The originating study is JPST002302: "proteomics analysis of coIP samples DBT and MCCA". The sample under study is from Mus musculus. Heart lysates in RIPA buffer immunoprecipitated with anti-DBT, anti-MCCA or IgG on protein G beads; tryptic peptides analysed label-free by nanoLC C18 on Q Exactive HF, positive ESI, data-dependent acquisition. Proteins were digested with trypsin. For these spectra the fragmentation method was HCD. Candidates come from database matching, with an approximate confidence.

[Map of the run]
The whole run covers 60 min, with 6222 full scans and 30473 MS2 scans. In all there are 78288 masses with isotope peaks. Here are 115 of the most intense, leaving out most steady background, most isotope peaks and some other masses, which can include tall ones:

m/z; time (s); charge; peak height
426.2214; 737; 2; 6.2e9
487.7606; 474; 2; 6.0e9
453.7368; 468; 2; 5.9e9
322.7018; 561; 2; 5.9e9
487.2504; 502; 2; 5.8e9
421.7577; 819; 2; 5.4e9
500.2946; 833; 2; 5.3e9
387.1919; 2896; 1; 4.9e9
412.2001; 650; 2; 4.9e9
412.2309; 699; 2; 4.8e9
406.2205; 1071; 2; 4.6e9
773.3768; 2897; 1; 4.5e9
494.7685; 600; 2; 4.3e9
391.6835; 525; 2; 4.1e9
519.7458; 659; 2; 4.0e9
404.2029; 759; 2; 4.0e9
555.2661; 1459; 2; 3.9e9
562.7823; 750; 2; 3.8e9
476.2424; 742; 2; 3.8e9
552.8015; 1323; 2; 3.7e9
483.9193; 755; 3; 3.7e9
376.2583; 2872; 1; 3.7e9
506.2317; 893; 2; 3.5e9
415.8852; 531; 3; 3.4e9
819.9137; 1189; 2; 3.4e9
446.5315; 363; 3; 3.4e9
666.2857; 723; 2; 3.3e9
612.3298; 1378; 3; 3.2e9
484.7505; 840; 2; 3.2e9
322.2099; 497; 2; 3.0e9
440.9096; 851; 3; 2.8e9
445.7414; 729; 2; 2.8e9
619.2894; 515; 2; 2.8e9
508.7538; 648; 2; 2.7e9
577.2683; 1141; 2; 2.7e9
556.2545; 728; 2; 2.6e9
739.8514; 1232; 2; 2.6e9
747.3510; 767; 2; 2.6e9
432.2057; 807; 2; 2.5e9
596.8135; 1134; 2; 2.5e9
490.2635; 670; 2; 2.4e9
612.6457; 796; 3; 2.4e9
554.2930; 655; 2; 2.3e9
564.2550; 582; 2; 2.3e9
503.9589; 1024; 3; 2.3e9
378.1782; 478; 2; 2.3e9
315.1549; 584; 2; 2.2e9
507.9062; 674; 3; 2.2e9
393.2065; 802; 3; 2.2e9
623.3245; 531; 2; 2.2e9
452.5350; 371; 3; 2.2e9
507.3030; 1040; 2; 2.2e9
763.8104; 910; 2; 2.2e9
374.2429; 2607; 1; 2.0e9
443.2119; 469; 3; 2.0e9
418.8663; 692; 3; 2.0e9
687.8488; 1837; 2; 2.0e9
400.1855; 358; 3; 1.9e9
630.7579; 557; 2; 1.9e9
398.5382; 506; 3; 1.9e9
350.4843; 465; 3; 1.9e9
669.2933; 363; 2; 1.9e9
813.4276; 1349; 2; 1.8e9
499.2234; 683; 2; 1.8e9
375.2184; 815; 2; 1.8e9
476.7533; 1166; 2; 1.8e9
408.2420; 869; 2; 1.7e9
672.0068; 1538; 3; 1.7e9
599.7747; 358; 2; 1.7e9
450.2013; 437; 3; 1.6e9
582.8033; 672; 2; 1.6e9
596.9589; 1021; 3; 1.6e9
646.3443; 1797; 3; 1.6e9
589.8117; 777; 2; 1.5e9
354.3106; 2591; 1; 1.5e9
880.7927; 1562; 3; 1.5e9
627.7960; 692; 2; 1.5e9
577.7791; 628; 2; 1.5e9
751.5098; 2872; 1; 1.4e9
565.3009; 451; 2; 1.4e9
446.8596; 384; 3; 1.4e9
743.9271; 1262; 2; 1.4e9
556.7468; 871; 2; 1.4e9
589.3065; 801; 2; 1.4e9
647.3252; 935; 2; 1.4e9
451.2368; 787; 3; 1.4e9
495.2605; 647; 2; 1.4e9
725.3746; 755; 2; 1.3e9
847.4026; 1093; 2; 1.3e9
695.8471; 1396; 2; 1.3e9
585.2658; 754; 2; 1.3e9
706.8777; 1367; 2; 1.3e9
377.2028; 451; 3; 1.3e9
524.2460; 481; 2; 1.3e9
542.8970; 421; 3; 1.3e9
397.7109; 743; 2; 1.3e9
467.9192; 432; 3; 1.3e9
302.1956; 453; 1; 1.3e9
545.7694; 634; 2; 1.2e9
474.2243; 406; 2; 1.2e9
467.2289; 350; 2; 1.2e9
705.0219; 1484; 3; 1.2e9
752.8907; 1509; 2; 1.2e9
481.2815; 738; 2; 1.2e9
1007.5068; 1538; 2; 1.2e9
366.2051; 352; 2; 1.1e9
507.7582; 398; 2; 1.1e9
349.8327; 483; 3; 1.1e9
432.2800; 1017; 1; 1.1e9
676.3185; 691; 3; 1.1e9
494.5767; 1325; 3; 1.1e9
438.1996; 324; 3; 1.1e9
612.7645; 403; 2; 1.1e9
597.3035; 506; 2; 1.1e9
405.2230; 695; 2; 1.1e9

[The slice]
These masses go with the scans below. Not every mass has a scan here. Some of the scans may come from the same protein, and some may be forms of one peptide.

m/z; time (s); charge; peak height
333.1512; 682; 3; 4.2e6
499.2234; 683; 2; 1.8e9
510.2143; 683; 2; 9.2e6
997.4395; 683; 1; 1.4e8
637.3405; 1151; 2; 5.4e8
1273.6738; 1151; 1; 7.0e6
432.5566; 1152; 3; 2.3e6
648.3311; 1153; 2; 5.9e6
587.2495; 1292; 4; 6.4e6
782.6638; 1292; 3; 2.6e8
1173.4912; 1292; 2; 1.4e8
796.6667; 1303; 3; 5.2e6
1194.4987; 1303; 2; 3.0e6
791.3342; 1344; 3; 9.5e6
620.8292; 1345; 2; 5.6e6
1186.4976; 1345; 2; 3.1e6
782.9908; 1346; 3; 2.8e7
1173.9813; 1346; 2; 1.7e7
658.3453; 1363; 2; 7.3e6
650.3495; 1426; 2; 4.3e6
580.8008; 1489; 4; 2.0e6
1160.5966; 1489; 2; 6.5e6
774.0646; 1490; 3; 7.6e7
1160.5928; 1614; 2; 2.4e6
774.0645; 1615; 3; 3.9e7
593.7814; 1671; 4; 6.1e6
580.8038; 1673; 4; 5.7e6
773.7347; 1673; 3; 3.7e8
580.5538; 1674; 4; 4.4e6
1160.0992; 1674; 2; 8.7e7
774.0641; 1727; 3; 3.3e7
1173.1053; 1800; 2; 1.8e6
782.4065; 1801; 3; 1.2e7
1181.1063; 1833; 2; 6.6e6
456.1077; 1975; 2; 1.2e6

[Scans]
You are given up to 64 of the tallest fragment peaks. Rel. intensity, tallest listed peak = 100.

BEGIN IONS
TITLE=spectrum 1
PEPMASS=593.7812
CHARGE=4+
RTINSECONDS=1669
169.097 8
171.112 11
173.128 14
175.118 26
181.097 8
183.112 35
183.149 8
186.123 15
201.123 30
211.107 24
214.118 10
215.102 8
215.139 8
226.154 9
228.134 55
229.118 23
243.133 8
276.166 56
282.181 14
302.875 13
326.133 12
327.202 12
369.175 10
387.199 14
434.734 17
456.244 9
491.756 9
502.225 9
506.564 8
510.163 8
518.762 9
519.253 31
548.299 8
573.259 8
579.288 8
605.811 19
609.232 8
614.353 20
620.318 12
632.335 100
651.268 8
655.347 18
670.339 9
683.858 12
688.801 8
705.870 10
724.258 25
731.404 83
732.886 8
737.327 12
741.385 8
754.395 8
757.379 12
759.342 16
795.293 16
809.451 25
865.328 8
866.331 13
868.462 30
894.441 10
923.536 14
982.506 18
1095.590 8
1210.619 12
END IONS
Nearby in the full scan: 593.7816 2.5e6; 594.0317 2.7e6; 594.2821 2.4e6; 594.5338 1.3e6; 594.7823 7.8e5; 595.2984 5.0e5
Peptide call: not identified

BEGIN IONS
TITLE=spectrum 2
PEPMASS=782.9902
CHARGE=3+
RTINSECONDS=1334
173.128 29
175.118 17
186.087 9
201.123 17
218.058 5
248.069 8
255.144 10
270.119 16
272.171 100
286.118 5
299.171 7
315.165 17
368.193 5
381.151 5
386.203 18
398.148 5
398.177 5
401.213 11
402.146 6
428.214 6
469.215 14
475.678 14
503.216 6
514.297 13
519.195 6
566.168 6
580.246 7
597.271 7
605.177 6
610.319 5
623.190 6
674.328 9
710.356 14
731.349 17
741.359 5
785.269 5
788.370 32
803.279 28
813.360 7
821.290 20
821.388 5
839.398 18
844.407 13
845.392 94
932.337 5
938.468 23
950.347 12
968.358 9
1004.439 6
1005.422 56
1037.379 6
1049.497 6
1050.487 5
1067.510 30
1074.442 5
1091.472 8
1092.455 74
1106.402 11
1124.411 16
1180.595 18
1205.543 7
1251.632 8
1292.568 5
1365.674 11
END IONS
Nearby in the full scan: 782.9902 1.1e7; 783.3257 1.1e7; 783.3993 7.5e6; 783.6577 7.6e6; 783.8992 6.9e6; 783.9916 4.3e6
Peptide call: TGSC(+57.02)C(+57.02)GPTFSSLSC(+57.02)GGGC(+57.02)LQ(+0.98)PR
Posterior probability: 0.99
Other candidates: none
Fragment annotation: 175.118 is y1, 272.171 is y2, 401.213 is y3, 514.297 is y4, 674.328 is y5, 731.349 is y6, 788.370 is y7, 845.392 is y8, 1005.422 is y9, 503.216 is y9++, 1092.455 is y10, 1205.543 is y11, 1292.568 is y12, 566.168 is b5, 623.190 is b6, 821.290 is b8, 968.358 is b9, 255.144 is y2-NH3, 1074.442 is y10-H2O, 605.177 is b6-H2O, 803.279 is b8-H2O, 950.347 is b9-H2O, 1037.379 is b10-H2O, 1124.411 is b11-H2O, 173.128 is int SL-CO, 201.123 is int SL, 218.058 is int C(+57.02)G, 248.069 is int SC(+57.02)

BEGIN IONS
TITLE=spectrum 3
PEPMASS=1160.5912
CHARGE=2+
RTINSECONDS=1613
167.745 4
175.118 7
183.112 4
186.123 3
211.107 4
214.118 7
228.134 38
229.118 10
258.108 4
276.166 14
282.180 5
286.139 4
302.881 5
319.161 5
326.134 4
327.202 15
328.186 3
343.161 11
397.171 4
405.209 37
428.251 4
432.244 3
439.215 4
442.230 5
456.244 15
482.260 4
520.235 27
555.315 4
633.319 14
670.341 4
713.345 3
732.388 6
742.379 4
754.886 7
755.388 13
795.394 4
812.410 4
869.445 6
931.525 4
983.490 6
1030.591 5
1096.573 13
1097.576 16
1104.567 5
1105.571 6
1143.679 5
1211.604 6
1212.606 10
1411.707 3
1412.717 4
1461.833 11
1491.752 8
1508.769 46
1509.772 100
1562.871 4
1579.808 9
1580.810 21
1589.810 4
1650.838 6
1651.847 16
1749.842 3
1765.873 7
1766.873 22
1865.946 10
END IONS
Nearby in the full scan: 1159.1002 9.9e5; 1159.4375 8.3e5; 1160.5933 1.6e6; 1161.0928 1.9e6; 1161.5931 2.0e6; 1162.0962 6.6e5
Peptide call: LNVEVDAAPTVDLNHVLN(+0.98)ETR
Posterior probability: 0.99
Other candidates: none
Fragment annotation: 175.118 is y1, 276.166 is y2, 405.209 is y3, 520.235 is y4, 633.319 is y5, 732.388 is y6, 869.445 is y7, 983.490 is y8, 1096.573 is y9, 1211.604 is y10, 1411.707 is y12, 1508.769 is y13, 754.886 is y13++, 1579.808 is y14, 1650.838 is y15, 1765.873 is y16, 228.134 is b2, 327.202 is b3, 456.244 is b4, 555.315 is b5, 670.341 is b6, 812.410 is b8, 1491.752 is y13-NH3, 211.107 is b2-NH3, 439.215 is b4-NH3, 795.394 is b8-NH3, 428.251 is a4, 186.123 is int NV-CO, 214.118 is int NV, 229.118 is int VE, 258.108 is int DAA, 286.139 is int VDA, 328.186 is int VEV, 343.161 is int NVE, 442.230 is int NVEV, 1097.576 is y9 M+1, 1412.717 is y12 M+1

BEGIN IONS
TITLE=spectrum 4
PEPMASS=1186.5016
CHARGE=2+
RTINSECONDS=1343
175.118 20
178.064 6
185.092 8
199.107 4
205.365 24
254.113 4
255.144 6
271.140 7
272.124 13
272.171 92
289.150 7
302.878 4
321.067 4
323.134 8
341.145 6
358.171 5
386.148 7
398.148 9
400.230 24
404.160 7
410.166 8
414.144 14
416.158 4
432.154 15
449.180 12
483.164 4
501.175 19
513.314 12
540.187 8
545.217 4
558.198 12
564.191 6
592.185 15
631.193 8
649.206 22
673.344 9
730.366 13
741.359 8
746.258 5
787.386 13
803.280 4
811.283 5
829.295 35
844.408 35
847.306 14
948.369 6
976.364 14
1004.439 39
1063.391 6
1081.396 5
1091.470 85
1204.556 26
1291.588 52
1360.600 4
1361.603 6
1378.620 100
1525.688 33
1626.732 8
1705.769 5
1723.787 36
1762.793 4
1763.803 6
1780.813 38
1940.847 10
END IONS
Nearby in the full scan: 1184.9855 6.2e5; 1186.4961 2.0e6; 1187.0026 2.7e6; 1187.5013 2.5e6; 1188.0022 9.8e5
Peptide call: (+26.02)-TGSC(+57.02)C(+57.02)GPTFSSLSC(+57.02)GGGC(+57.02)LQPR
Posterior probability: 0.90
Other candidates: none
Fragment annotation: 175.118 is y1, 272.171 is y2, 400.230 is y3, 513.314 is y4, 673.344 is y5, 730.366 is y6, 787.386 is y7, 844.408 is y8, 1004.439 is y9, 1091.470 is y10, 1204.556 is y11, 1291.588 is y12, 1378.620 is y13, 1525.688 is y14, 1626.732 is y15, 1723.787 is y16, 1780.813 is y17, 1940.847 is y18, 185.092 is b2, 272.124 is b3, 432.154 is b4, 592.185 is b5, 649.206 is b6, 746.258 is b7, 847.306 is b8, 1081.396 is b10, 255.144 is y2-NH3, 1360.600 is y13-H2O, 1361.603 is y13-NH3, 1705.769 is y16-H2O, 1762.793 is y17-H2O, 254.113 is b3-H2O, 414.144 is b4-H2O, 631.193 is b6-H2O, 829.295 is b8-H2O, 976.364 is b9-H2O, 1063.391 is b10-H2O, 404.160 is a4, 564.191 is a5, 199.107 is int PT, 321.067 is int C(+57.02)C(+57.02), 416.158 is int C(+57.02)GPT, 1763.803 is y17-H2O M+1

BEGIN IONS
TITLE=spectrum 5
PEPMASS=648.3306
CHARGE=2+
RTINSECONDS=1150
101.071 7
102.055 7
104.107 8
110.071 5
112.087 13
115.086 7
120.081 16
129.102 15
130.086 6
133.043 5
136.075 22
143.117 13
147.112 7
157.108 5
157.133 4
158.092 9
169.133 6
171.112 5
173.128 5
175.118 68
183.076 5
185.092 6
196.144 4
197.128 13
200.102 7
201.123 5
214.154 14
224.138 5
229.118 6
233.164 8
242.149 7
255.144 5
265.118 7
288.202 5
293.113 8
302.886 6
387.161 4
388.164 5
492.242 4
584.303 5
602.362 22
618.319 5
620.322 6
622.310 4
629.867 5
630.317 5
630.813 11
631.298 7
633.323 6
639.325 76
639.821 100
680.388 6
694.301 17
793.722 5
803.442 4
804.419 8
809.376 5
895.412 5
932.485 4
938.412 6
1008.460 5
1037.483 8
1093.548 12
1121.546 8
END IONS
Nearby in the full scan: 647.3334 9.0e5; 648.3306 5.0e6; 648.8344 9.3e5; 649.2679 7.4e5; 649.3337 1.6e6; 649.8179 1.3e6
Peptide call: QLVESDINSLR plus a sodium ion in place of a proton (+21.982 Da), site not determined
Posterior probability: 0.90
Other candidates: none
Fragment annotation: 175.118 is y1, 288.202 is y2, 602.362 is y5, 804.419 is y7, 584.303 is y10++, 242.149 is b2, 492.242 is b4, 694.301 is b6, 1008.460 is b9, 1121.546 is b10, 157.108 is y1-H2O, 158.092 is y1-NH3, 938.412 is y8-NH3, 1037.483 is y9-NH3, 224.138 is b2-H2O, 101.071 is a1, 214.154 is a2, 1093.548 is a10, 639.325 is parent-H2O++, 639.821 is parent-NH3++, 173.128 is int SL-CO, 201.123 is int SL, 229.118 is int DI, 112.087 is R-NH3 immonium

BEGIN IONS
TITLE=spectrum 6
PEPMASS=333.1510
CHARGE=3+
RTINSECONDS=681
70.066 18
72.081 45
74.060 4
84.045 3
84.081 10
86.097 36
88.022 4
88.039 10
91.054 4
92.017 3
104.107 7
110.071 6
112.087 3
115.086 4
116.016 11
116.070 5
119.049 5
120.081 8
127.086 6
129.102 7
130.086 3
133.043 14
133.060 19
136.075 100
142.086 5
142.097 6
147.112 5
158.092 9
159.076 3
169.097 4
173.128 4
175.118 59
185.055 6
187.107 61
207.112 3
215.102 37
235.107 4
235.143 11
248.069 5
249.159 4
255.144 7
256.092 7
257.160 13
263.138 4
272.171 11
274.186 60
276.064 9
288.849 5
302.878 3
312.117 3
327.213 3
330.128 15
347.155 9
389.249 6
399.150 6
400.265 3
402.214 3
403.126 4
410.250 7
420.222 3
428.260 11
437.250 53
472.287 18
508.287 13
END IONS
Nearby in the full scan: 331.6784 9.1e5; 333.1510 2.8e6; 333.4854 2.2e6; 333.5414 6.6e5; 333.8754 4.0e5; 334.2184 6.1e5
Peptide call: DVDC(+57.02)AYVR
Posterior probability: 0.99
Other candidates: none
Fragment annotation: 175.118 is y1, 274.186 is y2, 437.250 is y3, 508.287 is y4, 215.102 is b2, 330.128 is b3, 158.092 is y1-NH3, 257.160 is y2-NH3, 420.222 is y3-NH3, 312.117 is b3-H2O, 88.039 is a1, 187.107 is a2, 207.112 is int AY-CO, 235.107 is int AY, 235.143 is int YV-CO, 248.069 is int DC(+57.02)-CO, 263.138 is int YV, 276.064 is int DC(+57.02), 72.081 is V immonium, 112.087 is R-NH3 immonium, 133.043 is C(cam) immonium, 136.075 is Y immonium

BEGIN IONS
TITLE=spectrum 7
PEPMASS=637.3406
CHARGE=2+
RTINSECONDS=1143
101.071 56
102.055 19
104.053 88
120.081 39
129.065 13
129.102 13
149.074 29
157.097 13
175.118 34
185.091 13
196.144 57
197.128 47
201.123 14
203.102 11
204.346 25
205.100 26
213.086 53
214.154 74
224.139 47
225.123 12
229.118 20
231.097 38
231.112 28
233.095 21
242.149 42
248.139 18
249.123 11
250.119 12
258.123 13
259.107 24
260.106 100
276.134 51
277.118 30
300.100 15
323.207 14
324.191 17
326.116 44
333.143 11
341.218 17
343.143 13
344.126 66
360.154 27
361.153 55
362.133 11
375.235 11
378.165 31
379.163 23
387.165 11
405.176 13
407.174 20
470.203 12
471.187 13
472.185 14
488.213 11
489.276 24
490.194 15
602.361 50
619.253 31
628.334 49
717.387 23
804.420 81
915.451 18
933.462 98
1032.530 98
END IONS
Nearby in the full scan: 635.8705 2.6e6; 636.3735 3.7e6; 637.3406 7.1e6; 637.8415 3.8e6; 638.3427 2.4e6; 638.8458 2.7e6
Compared with scan 5, the neutral mass is about 21.98 Da lighter. Shared peaks include that scan's b2, y1, y5 and y7.
Peptide call: QLVESDINSLR
Posterior probability: 0.99
Other candidates: none
Fragment annotation: 175.118 is y1, 375.235 is y3, 489.276 is y4, 602.361 is y5, 717.387 is y6, 804.420 is y7, 933.462 is y8, 1032.530 is y9, 242.149 is b2, 341.218 is b3, 915.451 is y8-H2O, 224.139 is b2-H2O, 225.123 is b2-NH3, 323.207 is b3-H2O, 324.191 is b3-NH3, 101.071 is a1, 214.154 is a2, 628.334 is parent-H2O++, 102.055 is E immonium

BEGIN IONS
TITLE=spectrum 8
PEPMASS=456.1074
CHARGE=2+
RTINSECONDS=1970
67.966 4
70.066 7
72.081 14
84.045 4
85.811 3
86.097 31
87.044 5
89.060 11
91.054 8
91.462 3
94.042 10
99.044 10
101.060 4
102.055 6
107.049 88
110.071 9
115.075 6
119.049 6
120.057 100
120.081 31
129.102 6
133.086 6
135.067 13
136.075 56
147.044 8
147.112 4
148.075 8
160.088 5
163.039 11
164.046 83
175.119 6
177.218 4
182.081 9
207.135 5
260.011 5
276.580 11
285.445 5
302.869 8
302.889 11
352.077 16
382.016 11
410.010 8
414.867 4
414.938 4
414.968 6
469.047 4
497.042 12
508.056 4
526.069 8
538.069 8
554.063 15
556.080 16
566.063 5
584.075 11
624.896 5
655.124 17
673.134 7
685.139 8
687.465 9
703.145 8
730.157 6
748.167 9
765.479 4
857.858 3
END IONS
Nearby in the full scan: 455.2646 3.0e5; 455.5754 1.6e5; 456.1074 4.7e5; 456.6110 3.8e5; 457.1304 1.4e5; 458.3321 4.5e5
Peptide call: unidentified

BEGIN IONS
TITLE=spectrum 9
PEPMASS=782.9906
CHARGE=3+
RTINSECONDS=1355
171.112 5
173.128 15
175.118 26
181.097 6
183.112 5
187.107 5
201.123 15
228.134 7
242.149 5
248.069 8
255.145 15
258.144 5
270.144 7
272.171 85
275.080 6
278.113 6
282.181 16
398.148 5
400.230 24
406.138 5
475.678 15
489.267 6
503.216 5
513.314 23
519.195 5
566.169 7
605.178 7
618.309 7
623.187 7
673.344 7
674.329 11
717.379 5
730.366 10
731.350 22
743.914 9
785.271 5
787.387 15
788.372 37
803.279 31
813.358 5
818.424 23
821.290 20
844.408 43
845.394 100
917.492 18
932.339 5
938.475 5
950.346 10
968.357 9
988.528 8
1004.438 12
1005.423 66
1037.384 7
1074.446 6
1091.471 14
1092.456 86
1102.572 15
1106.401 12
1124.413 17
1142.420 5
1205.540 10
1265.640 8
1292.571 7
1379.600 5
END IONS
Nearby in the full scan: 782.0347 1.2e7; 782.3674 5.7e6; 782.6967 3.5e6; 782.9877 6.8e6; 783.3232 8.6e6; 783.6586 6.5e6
The same neutral mass and time as scan 2, whose y6, y7, y8, y9, y9++, y10, y11 and y12 recur. So it is probably the same peptide, though this scan can't settle it alone.
Peptide call: not identified

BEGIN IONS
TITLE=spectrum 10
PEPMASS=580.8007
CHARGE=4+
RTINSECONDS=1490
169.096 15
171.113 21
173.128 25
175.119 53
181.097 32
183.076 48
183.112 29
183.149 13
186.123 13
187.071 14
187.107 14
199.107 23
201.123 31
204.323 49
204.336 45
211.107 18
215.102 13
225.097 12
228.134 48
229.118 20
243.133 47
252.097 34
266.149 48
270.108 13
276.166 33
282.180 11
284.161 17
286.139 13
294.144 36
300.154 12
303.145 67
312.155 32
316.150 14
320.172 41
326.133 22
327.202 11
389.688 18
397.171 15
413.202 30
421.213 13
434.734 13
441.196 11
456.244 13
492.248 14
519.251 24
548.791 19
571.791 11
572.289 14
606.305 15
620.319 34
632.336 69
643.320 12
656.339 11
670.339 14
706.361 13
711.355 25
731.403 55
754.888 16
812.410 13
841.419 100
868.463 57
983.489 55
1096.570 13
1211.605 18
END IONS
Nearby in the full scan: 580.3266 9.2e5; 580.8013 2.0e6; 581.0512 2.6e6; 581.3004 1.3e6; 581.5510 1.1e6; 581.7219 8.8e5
Same neutral mass as scan 3, in a different charge state, but 2 min earlier. A modification may sit on another residue here, which would move the fragments between the two sites. The peaks in common include scan 3's b6, b8, y1, y2, y8, y9, y10 and y13++.
Peptide call: LNVEVDAAPTVDLN(+0.98)HVLNETR
Posterior probability: 0.99
Other candidates: none
Fragment annotation: 175.119 is y1, 276.166 is y2, 519.251 is y4, 632.336 is y5, 731.403 is y6, 868.463 is y7, 434.734 is y7++, 983.489 is y8, 492.248 is y8++, 1096.570 is y9, 548.791 is y9++, 1211.605 is y10, 606.305 is y10++, 706.361 is y12++, 754.888 is y13++, 228.134 is b2, 327.202 is b3, 456.244 is b4, 670.339 is b6, 812.410 is b8, 211.107 is b2-NH3, 286.139 is int VDA, 316.150 is int TVD, 413.202 is int PTVD

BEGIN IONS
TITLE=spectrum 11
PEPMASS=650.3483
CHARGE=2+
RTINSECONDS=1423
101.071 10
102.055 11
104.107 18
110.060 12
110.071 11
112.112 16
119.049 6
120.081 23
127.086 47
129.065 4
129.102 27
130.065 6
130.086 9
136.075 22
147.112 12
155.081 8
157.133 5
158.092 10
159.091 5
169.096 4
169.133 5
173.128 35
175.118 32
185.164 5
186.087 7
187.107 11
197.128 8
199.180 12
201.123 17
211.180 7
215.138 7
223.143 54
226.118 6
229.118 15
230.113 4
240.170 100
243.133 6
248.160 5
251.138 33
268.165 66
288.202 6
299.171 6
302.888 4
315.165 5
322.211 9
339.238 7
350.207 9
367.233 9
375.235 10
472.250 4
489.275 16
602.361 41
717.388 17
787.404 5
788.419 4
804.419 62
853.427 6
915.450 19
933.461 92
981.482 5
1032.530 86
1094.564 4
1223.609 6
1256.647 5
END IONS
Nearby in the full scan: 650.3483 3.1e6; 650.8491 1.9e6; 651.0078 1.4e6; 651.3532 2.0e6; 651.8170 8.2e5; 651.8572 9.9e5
Against scan 7, the neutral mass is about 26.02 Da heavier. Shared peaks include scan 7's y1, y3, y4, y5, y6, y7, y8 and y9. Moved by the same mass: that scan's b2 to 268.165, b3 to 367.233.
Peptide call: (+26.02)-QLVESDINSLR
Posterior probability: 0.85
Other candidates: anything else [0.15]
Fragment annotation: 175.118 is y1, 288.202 is y2, 375.235 is y3, 489.275 is y4, 602.361 is y5, 717.388 is y6, 804.419 is y7, 933.461 is y8, 1032.530 is y9, 155.081 is b1, 268.165 is b2, 367.233 is b3, 158.092 is y1-NH3, 472.250 is y4-NH3, 915.450 is y8-H2O, 251.138 is b2-NH3, 350.207 is b3-NH3, 127.086 is a1, 240.170 is a2, 339.238 is a3, 173.128 is int SL-CO, 201.123 is int SL, 229.118 is int VE, 315.165 is int INS, 101.071 is Q immonium, 102.055 is E immonium

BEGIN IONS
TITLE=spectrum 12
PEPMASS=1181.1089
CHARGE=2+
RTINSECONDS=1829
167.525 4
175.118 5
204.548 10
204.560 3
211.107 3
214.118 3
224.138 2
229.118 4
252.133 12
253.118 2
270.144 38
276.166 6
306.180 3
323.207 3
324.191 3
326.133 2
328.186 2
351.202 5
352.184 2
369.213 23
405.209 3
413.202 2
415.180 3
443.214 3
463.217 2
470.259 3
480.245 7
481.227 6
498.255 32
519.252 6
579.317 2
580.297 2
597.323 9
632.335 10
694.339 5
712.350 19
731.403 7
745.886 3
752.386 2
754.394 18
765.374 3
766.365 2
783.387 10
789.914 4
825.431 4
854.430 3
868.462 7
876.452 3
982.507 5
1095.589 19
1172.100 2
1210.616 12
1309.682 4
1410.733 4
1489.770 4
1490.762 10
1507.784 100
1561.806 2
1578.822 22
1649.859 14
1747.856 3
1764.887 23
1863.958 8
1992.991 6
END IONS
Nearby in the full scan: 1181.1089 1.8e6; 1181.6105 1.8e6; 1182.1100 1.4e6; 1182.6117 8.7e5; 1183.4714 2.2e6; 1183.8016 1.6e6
Peptide call: no reliable match

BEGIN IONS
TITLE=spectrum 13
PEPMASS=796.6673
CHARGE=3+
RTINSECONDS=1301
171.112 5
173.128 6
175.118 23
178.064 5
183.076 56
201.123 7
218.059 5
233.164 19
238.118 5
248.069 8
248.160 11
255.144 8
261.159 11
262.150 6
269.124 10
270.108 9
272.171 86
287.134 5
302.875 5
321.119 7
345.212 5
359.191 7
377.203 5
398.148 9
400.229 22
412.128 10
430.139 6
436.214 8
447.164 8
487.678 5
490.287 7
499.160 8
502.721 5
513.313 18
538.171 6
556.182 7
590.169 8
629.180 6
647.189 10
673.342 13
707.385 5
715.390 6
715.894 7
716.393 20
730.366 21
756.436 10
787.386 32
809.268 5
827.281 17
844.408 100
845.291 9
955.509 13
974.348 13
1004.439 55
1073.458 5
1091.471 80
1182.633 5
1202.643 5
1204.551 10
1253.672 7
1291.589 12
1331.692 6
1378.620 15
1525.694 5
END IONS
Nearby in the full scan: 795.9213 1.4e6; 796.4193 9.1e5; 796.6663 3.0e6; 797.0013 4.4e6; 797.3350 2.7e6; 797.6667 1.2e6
Compared with scan 4, this peptide measures about 15.99 Da heavier. The peaks in common include scan 4's y7, y8, y9, y10, y11, y12, y13 and y14.
Peptide call: (+42.01)-TGSC(+57.02)C(+57.02)GPTFSSLSC(+57.02)GGGC(+57.02)LQPR
Posterior probability: 0.99
Other candidates: none
Fragment annotation: 175.118 is y1, 272.171 is y2, 400.229 is y3, 513.313 is y4, 673.342 is y5, 730.366 is y6, 787.386 is y7, 844.408 is y8, 1004.439 is y9, 502.721 is y9++, 1091.471 is y10, 1204.551 is y11, 1291.589 is y12, 1378.620 is y13, 1525.694 is y14, 255.144 is y2-NH3, 1073.458 is y10-H2O, 183.076 is b2-H2O, 270.108 is b3-H2O, 430.139 is b4-H2O, 590.169 is b5-H2O, 647.189 is b6-H2O, 845.291 is b8-H2O, 173.128 is int SL-CO, 201.123 is int SL, 218.059 is int C(+57.02)G, 248.069 is int SC(+57.02)

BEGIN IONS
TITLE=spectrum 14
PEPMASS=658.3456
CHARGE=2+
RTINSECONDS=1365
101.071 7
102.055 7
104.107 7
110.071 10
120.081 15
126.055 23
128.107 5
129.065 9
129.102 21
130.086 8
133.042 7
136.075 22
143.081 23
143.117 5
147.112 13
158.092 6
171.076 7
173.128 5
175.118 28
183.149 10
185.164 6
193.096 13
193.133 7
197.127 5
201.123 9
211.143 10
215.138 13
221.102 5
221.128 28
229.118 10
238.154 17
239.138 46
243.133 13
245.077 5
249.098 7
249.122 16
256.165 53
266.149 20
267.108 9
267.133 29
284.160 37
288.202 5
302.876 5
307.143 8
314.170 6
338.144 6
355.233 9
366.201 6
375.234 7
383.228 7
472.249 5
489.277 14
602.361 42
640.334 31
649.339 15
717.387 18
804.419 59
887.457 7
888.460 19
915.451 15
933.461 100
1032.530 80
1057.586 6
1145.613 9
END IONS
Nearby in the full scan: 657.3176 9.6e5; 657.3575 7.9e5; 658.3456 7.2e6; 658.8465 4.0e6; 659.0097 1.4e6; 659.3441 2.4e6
Relative to scan 7, this peptide measures about 42.01 Da heavier. The peaks in common include scan 7's y1, y3, y4, y5, y6, y7, y8 and y9. Shifted by that mass: that scan's b2 to 284.160, b3 to 383.228.
Peptide call: (+42.01)-QLVESDINSLR
Posterior probability: 0.80
Other candidates: anything else [0.20]
Fragment annotation: 175.118 is y1, 288.202 is y2, 375.234 is y3, 489.277 is y4, 602.361 is y5, 717.387 is y6, 804.419 is y7, 933.461 is y8, 1032.530 is y9, 1145.613 is y10, 171.076 is b1, 284.160 is b2, 383.228 is b3, 158.092 is y1-NH3, 472.249 is y4-NH3, 915.451 is y8-H2O, 266.149 is b2-H2O, 267.133 is b2-NH3, 366.201 is b3-NH3, 143.081 is a1, 256.165 is a2, 355.233 is a3, 649.339 is parent-H2O++, 173.128 is int SL-CO, 201.123 is int SL, 229.118 is int VE, 101.071 is Q immonium, 102.055 is E immonium

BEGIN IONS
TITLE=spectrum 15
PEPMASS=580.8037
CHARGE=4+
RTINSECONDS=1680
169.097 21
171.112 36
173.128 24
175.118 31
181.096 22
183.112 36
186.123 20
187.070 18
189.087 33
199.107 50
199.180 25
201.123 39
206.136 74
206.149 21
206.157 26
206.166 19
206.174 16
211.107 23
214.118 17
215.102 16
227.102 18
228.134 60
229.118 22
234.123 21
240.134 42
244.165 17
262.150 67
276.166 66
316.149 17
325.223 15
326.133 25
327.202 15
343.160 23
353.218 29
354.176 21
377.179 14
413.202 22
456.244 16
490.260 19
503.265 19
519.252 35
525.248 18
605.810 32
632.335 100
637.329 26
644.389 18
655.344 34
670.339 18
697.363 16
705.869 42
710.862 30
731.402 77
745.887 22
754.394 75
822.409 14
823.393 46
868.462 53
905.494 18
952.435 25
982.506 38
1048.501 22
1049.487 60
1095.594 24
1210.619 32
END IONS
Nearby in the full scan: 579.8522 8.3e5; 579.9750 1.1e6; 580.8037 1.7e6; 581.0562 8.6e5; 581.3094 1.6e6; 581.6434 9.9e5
Peptide call: LNVEVDAAPTVDLNHVLNETR via the M+1 peak
Posterior probability: 0.99
Other candidates: none
Fragment annotation: 175.118 is y1, 276.166 is y2, 519.252 is y4, 632.335 is y5, 731.402 is y6, 868.462 is y7, 982.506 is y8, 1095.594 is y9, 1210.619 is y10, 605.810 is y10++, 655.344 is y11++, 705.869 is y12++, 754.394 is y13++, 503.265 is y13+++, 228.134 is b2, 327.202 is b3, 456.244 is b4, 670.339 is b6, 745.887 is y13-NH3++, 211.107 is b2-NH3, 169.097 is int AP, 171.112 is int PT-CO, 173.128 is int TV-CO, 181.096 is int PT-H2O, 183.112 is int TV-H2O, 186.123 is int NV-CO, 187.070 is int DA, 199.107 is int PT, 201.123 is int TV, 214.118 is int NV, 215.102 is int VD, 229.118 is int VE, 240.134 is int AAP, 316.149 is int TVD, 343.160 is int NVE, 413.202 is int PTVD

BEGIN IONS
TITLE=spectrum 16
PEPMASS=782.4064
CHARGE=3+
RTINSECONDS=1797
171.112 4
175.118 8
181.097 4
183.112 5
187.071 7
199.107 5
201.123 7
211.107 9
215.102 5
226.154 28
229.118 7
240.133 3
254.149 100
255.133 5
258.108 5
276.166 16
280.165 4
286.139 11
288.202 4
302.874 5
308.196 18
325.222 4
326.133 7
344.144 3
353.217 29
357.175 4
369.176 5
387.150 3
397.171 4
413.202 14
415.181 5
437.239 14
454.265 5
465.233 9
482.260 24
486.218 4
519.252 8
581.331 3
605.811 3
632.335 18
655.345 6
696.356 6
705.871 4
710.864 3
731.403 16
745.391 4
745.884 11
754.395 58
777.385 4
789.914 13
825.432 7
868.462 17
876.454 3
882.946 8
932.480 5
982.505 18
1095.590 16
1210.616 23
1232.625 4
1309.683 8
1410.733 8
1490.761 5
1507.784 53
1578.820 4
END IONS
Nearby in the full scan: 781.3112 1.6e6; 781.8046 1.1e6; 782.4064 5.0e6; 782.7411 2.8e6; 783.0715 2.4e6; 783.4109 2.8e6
Relative to scan 10, this peptide measures about 25.02 Da heavier. The peaks in common include that scan's y1, y2, y4, y5, y6 and y7.
Peptide call: (+26.02)-LNVEVDAAPTVDLNHVLNETR
Posterior probability: 0.85
Other candidates: anything else [0.15]
Fragment annotation: 175.118 is y1, 276.166 is y2, 519.252 is y4, 632.335 is y5, 731.403 is y6, 868.462 is y7, 982.505 is y8, 1095.590 is y9, 1210.616 is y10, 605.811 is y10++, 1309.683 is y11, 655.345 is y11++, 1410.733 is y12, 705.871 is y12++, 1507.784 is y13, 754.395 is y13++, 1578.820 is y14, 789.914 is y14++, 825.432 is y15++, 882.946 is y16++, 932.480 is y17++, 254.149 is b2, 353.217 is b3, 482.260 is b4, 581.331 is b5, 696.356 is b6, 1490.761 is y13-NH3, 745.391 is y13-H2O++, 745.884 is y13-NH3++, 465.233 is b4-NH3, 226.154 is a2, 325.222 is a3, 454.265 is a4, 171.112 is int PT-CO, 181.097 is int PT-H2O, 183.112 is int TV-H2O, 187.071 is int DA, 199.107 is int PT, 201.123 is int TV, 211.107 is int VE-H2O, 215.102 is int VD, 229.118 is int VE, 240.133 is int AAP, 258.108 is int DAA, 286.139 is int VDA, 326.133 is int EVD-H2O, 344.144 is int EVD, 357.175 is int LNE, 413.202 is int PTVD, 415.181 is int EVDA

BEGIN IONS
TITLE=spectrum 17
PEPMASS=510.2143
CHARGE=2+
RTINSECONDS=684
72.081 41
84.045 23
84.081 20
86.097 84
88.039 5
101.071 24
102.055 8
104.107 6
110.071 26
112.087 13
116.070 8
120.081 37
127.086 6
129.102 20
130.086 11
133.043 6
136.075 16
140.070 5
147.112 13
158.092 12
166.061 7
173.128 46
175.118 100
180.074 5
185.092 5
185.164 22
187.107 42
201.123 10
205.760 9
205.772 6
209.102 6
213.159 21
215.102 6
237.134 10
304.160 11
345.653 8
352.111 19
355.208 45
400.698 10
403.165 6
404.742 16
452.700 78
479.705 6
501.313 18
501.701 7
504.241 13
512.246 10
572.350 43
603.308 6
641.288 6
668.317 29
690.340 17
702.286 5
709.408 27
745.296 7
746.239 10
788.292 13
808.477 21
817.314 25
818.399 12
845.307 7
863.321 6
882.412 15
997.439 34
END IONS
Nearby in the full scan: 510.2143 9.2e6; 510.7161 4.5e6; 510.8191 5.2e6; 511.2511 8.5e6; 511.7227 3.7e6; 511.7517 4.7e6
Peptide call: unassigned

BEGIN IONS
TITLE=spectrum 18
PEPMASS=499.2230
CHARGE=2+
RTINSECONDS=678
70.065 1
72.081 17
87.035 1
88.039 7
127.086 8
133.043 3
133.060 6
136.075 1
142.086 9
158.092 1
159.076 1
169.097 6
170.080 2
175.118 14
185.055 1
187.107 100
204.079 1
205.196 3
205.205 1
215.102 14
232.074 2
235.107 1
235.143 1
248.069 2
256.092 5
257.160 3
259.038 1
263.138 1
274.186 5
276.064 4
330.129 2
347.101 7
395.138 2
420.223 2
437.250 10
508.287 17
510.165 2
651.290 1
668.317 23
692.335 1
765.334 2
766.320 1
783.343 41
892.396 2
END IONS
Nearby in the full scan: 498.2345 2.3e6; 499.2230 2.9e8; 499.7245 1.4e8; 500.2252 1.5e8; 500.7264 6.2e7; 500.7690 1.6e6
Same neutral mass as scan 6, at another charge and at about the same time. Recurring here: that scan's b2, b3, y1, y2, y3 and y4.
Peptide call: DVDC(+57.02)AYVR
Posterior probability: 0.99
Other candidates: none
Fragment annotation: 175.118 is y1, 274.186 is y2, 437.250 is y3, 508.287 is y4, 668.317 is y5, 783.343 is y6, 215.102 is b2, 330.129 is b3, 158.092 is y1-NH3, 257.160 is y2-NH3, 420.223 is y3-NH3, 651.290 is y5-NH3, 765.334 is y6-H2O, 766.320 is y6-NH3, 88.039 is a1, 187.107 is a2, 204.079 is int C(+57.02)A-CO, 232.074 is int C(+57.02)A, 235.107 is int AY, 235.143 is int YV-CO, 248.069 is int DC(+57.02)-CO, 263.138 is int YV, 276.064 is int DC(+57.02), 347.101 is int DC(+57.02)A, 395.138 is int C(+57.02)AY, 510.165 is int DC(+57.02)AY, 72.081 is V immonium, 133.043 is C(cam) immonium, 136.075 is Y immonium

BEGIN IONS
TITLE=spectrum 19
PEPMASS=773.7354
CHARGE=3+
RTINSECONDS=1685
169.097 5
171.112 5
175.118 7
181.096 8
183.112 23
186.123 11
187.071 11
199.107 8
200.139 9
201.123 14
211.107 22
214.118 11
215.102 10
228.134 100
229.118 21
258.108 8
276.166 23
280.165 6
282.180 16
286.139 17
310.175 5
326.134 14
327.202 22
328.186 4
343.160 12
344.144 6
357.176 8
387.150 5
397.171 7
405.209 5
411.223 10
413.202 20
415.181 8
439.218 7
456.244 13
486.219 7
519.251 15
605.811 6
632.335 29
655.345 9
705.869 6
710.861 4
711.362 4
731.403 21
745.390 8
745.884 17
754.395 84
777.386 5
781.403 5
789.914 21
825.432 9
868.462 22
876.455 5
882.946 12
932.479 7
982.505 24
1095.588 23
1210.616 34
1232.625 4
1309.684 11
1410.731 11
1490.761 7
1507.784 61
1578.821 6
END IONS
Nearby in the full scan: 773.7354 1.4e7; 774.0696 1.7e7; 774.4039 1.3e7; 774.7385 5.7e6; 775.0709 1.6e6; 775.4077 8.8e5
Against scan 3, this peptide measures about 0.98 Da lighter. The peaks in common include that scan's b2, b3, b4, y1, y2 and y3. Shifted by that mass: that scan's y4 to 519.251, y5 to 632.335, y6 to 731.403, y7 to 868.462, y8 to 982.505.
Peptide call: LNVEVDAAPTVDLNHVLNETR
Posterior probability: 0.99
Other candidates: none
Fragment annotation: 175.118 is y1, 276.166 is y2, 405.209 is y3, 519.251 is y4, 632.335 is y5, 731.403 is y6, 868.462 is y7, 982.505 is y8, 1095.588 is y9, 1210.616 is y10, 605.811 is y10++, 1309.684 is y11, 655.345 is y11++, 1410.731 is y12, 705.869 is y12++, 1507.784 is y13, 754.395 is y13++, 1578.821 is y14, 789.914 is y14++, 825.432 is y15++, 882.946 is y16++, 932.479 is y17++, 228.134 is b2, 327.202 is b3, 456.244 is b4, 1490.761 is y13-NH3, 745.390 is y13-H2O++, 745.884 is y13-NH3++, 781.403 is y14-NH3++, 211.107 is b2-NH3, 310.175 is b3-NH3, 439.218 is b4-NH3, 200.139 is a2, 169.097 is int AP, 171.112 is int PT-CO, 181.096 is int PT-H2O, 183.112 is int TV-H2O, 186.123 is int NV-CO, 187.071 is int DA, 199.107 is int PT, 201.123 is int TV, 214.118 is int NV, 215.102 is int VD, 229.118 is int VE, 258.108 is int DAA, 286.139 is int VDA, 326.134 is int EVD-H2O, 328.186 is int VEV, 343.160 is int NVE, 344.144 is int EVD, 357.176 is int LNE, 413.202 is int PTVD, 415.181 is int EVDA

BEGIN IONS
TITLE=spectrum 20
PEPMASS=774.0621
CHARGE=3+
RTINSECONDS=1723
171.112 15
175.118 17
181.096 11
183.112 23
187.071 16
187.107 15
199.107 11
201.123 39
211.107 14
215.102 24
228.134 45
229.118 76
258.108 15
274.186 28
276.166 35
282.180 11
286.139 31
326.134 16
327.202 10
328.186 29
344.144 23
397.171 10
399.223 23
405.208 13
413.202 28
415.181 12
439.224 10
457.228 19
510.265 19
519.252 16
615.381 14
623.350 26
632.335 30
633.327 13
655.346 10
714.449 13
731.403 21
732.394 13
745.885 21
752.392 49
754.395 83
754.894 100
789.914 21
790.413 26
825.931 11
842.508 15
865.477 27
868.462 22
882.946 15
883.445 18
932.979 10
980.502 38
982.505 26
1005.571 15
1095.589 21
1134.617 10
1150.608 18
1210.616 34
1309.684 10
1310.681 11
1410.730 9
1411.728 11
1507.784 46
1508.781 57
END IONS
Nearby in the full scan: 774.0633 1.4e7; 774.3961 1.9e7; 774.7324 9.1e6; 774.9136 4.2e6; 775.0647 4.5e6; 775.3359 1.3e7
The same neutral mass as scan 3, at another charge, but 2 min later. A modification may sit on another residue here, which would move the fragments between the two sites. The peaks in common include that scan's y1, y2 and y3.
Peptide call: LN(+0.98)VEVDAAPTVDLNHVLNETR
Posterior probability: 0.60
Other candidates: anything else [0.40]
Fragment annotation: 175.118 is y1, 276.166 is y2, 405.208 is y3, 519.252 is y4, 632.335 is y5, 731.403 is y6, 868.462 is y7, 982.505 is y8, 1095.589 is y9, 1210.616 is y10, 1309.684 is y11, 655.346 is y11++, 1410.730 is y12, 1507.784 is y13, 754.395 is y13++, 789.914 is y14++, 882.946 is y16++, 229.118 is b2, 328.186 is b3, 457.228 is b4, 745.885 is y13-NH3++, 211.107 is b2-H2O, 201.123 is a2, 171.112 is int PT-CO, 181.096 is int PT-H2O, 187.071 is int DA, 187.107 is int N(+0.98)V-CO, 199.107 is int PT, 215.102 is int N(+0.98)V, 228.134 is int LN, 258.108 is int DAA, 286.139 is int VDA, 326.134 is int N(+0.98)VE-H2O, 327.202 is int VLN, 344.144 is int N(+0.98)VE, 413.202 is int PTVD, 415.181 is int EVDA, 754.894 is y13++ M+1, 790.413 is y14++ M+1, 883.445 is y16++ M+1, 1310.681 is y11 M+1, 1411.728 is y12 M+1, 1508.781 is y13 M+1

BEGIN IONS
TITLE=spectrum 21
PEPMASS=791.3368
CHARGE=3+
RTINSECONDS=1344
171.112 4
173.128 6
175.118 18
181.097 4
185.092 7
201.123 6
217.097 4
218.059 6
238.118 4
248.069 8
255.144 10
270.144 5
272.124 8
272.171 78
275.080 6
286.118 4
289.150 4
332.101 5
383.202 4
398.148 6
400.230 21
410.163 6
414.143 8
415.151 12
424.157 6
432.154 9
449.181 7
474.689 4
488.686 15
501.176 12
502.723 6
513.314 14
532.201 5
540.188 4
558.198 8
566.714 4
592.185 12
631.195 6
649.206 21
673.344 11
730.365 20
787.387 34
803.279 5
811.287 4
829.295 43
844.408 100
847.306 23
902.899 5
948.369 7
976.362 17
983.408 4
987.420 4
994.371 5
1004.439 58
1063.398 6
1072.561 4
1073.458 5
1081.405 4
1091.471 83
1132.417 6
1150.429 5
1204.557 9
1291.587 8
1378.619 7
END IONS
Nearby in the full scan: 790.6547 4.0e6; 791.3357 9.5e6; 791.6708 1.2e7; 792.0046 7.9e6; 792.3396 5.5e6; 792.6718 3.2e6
The same neutral mass as scan 4, at another charge and at about the same time. The peaks in common include scan 4's y6, y7, y8, y9, y10, y11, y12 and y13.
Peptide call: (+26.02)-TGSC(+57.02)C(+57.02)GPTFSSLSC(+57.02)GGGC(+57.02)LQPR
Posterior probability: 0.85
Other candidates: anything else [0.15]
Fragment annotation: 175.118 is y1, 272.171 is y2, 400.230 is y3, 513.314 is y4, 673.344 is y5, 730.365 is y6, 787.387 is y7, 844.408 is y8, 1004.439 is y9, 502.723 is y9++, 1091.471 is y10, 1204.557 is y11, 1291.587 is y12, 1378.619 is y13, 185.092 is b2, 272.124 is b3, 432.154 is b4, 592.185 is b5, 649.206 is b6, 847.306 is b8, 994.371 is b9, 1081.405 is b10, 255.144 is y2-NH3, 383.202 is y3-NH3, 987.420 is y9-NH3, 1073.458 is y10-H2O, 414.143 is b4-H2O, 631.195 is b6-H2O, 829.295 is b8-H2O, 976.362 is b9-H2O, 1063.398 is b10-H2O, 1150.429 is b11-H2O, 173.128 is int SL-CO, 201.123 is int SL, 218.059 is int C(+57.02)G, 248.069 is int SC(+57.02), 275.080 is int C(+57.02)GG, 332.101 is int C(+57.02)GGG

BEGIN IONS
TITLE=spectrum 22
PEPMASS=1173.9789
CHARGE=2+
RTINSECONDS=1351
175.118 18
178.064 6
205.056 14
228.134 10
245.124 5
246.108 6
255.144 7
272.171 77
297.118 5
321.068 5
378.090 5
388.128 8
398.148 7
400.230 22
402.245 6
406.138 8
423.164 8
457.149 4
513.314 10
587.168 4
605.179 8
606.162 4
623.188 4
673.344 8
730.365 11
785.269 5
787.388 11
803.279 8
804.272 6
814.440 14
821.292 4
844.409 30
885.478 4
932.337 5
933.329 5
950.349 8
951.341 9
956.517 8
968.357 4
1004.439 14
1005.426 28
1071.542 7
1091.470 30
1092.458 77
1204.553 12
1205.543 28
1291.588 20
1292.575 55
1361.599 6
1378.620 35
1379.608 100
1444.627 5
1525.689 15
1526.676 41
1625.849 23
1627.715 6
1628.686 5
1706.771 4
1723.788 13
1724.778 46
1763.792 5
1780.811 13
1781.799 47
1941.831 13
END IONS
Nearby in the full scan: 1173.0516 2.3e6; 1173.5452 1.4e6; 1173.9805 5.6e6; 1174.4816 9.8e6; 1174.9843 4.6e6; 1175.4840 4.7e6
Same neutral mass and time as scan 2, whose b6, b8, b9, y2, y9, y10, y11 and y12 are here too. So this is probably the same peptide, though this scan can't settle it alone.
Peptide call: no confident match

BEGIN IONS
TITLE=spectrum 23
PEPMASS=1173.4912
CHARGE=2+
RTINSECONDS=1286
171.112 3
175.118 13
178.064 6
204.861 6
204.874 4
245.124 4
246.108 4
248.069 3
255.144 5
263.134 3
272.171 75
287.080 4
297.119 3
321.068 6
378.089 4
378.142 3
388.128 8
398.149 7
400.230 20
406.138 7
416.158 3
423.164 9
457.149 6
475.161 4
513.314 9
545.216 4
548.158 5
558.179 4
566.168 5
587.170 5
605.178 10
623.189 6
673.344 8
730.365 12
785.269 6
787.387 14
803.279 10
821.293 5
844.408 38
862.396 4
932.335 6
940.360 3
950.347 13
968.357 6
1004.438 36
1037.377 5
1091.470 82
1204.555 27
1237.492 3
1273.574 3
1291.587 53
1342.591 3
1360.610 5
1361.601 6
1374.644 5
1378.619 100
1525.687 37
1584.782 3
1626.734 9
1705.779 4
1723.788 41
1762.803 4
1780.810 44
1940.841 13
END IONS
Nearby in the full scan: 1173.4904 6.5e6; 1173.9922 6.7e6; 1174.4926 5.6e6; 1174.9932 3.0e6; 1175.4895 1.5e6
Against scan 2, this peptide measures about 0.98 Da lighter. The peaks in common include scan 2's b5, b6, b8, b9, y1 and y2. Moved by the same mass: that scan's y3 to 400.230, y4 to 513.314, y5 to 673.344, y6 to 730.365, y7 to 787.387.
Peptide call: TGSC(+57.02)C(+57.02)GPTFSSLSC(+57.02)GGGC(+57.02)LQPR
Posterior probability: 0.99
Other candidates: none
Fragment annotation: 175.118 is y1, 272.171 is y2, 400.230 is y3, 513.314 is y4, 673.344 is y5, 730.365 is y6, 787.387 is y7, 844.408 is y8, 1004.438 is y9, 1091.470 is y10, 1204.555 is y11, 1291.587 is y12, 1378.619 is y13, 1525.687 is y14, 1626.734 is y15, 1723.788 is y16, 862.396 is y16++, 1780.810 is y17, 1940.841 is y18, 246.108 is b3, 406.138 is b4, 566.168 is b5, 623.189 is b6, 821.293 is b8, 968.357 is b9, 255.144 is y2-NH3, 1273.574 is y12-H2O, 1360.610 is y13-H2O, 1361.601 is y13-NH3, 1705.779 is y16-H2O, 1762.803 is y17-H2O, 388.128 is b4-H2O, 548.158 is b5-H2O, 605.178 is b6-H2O, 803.279 is b8-H2O, 950.347 is b9-H2O, 1037.377 is b10-H2O, 1237.492 is b12-H2O, 378.142 is a4, 940.360 is a9, 248.069 is int SC(+57.02), 321.068 is int C(+57.02)C(+57.02), 378.089 is int C(+57.02)C(+57.02)G, 416.158 is int C(+57.02)GPT

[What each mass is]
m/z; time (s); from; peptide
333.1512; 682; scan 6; DVDC(+57.02)AYVR
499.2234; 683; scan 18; DVDC(+57.02)AYVR
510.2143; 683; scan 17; no label
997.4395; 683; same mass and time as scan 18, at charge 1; DVDC(+57.02)AYVR
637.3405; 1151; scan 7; QLVESDINSLR
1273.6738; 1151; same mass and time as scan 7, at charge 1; QLVESDINSLR
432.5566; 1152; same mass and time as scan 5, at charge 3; QLVESDINSLR + a sodium ion in place of a proton (+21.982 Da) (site open)
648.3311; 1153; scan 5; QLVESDINSLR + a sodium ion in place of a proton (+21.982 Da) (site open)
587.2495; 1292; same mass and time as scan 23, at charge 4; TGSC(+57.02)C(+57.02)GPTFSSLSC(+57.02)GGGC(+57.02)LQPR
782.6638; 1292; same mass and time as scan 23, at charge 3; TGSC(+57.02)C(+57.02)GPTFSSLSC(+57.02)GGGC(+57.02)LQPR
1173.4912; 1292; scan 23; TGSC(+57.02)C(+57.02)GPTFSSLSC(+57.02)GGGC(+57.02)LQPR
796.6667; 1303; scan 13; (+42.01)-TGSC(+57.02)C(+57.02)GPTFSSLSC(+57.02)GGGC(+57.02)LQPR
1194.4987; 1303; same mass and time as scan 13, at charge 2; (+42.01)-TGSC(+57.02)C(+57.02)GPTFSSLSC(+57.02)GGGC(+57.02)LQPR
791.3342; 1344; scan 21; (+26.02)-TGSC(+57.02)C(+57.02)GPTFSSLSC(+57.02)GGGC(+57.02)LQPR
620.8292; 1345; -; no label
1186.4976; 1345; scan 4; (+26.02)-TGSC(+57.02)C(+57.02)GPTFSSLSC(+57.02)GGGC(+57.02)LQPR
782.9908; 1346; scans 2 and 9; TGSC(+57.02)C(+57.02)GPTFSSLSC(+57.02)GGGC(+57.02)LQ(+0.98)PR
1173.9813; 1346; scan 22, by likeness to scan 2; TGSC(+57.02)C(+57.02)GPTFSSLSC(+57.02)GGGC(+57.02)LQ(+0.98)PR
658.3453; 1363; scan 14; (+42.01)-QLVESDINSLR (uncertain)
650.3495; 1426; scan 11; (+26.02)-QLVESDINSLR
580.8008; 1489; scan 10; LNVEVDAAPTVDLN(+0.98)HVLNETR
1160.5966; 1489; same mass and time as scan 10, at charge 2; LNVEVDAAPTVDLN(+0.98)HVLNETR
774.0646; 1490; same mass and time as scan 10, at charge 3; LNVEVDAAPTVDLN(+0.98)HVLNETR
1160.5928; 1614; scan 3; LNVEVDAAPTVDLNHVLN(+0.98)ETR
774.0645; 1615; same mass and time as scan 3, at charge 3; LNVEVDAAPTVDLNHVLN(+0.98)ETR
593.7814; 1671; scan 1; no label
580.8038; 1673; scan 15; LNVEVDAAPTVDLNHVLNETR via the M+1 peak
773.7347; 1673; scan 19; LNVEVDAAPTVDLNHVLNETR
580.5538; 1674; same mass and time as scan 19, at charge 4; LNVEVDAAPTVDLNHVLNETR
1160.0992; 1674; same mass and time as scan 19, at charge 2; LNVEVDAAPTVDLNHVLNETR
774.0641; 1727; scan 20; LN(+0.98)VEVDAAPTVDLNHVLNETR (uncertain)
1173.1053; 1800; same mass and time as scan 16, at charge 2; (+26.02)-LNVEVDAAPTVDLNHVLNETR
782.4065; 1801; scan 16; (+26.02)-LNVEVDAAPTVDLNHVLNETR
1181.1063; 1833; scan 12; no label
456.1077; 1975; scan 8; no label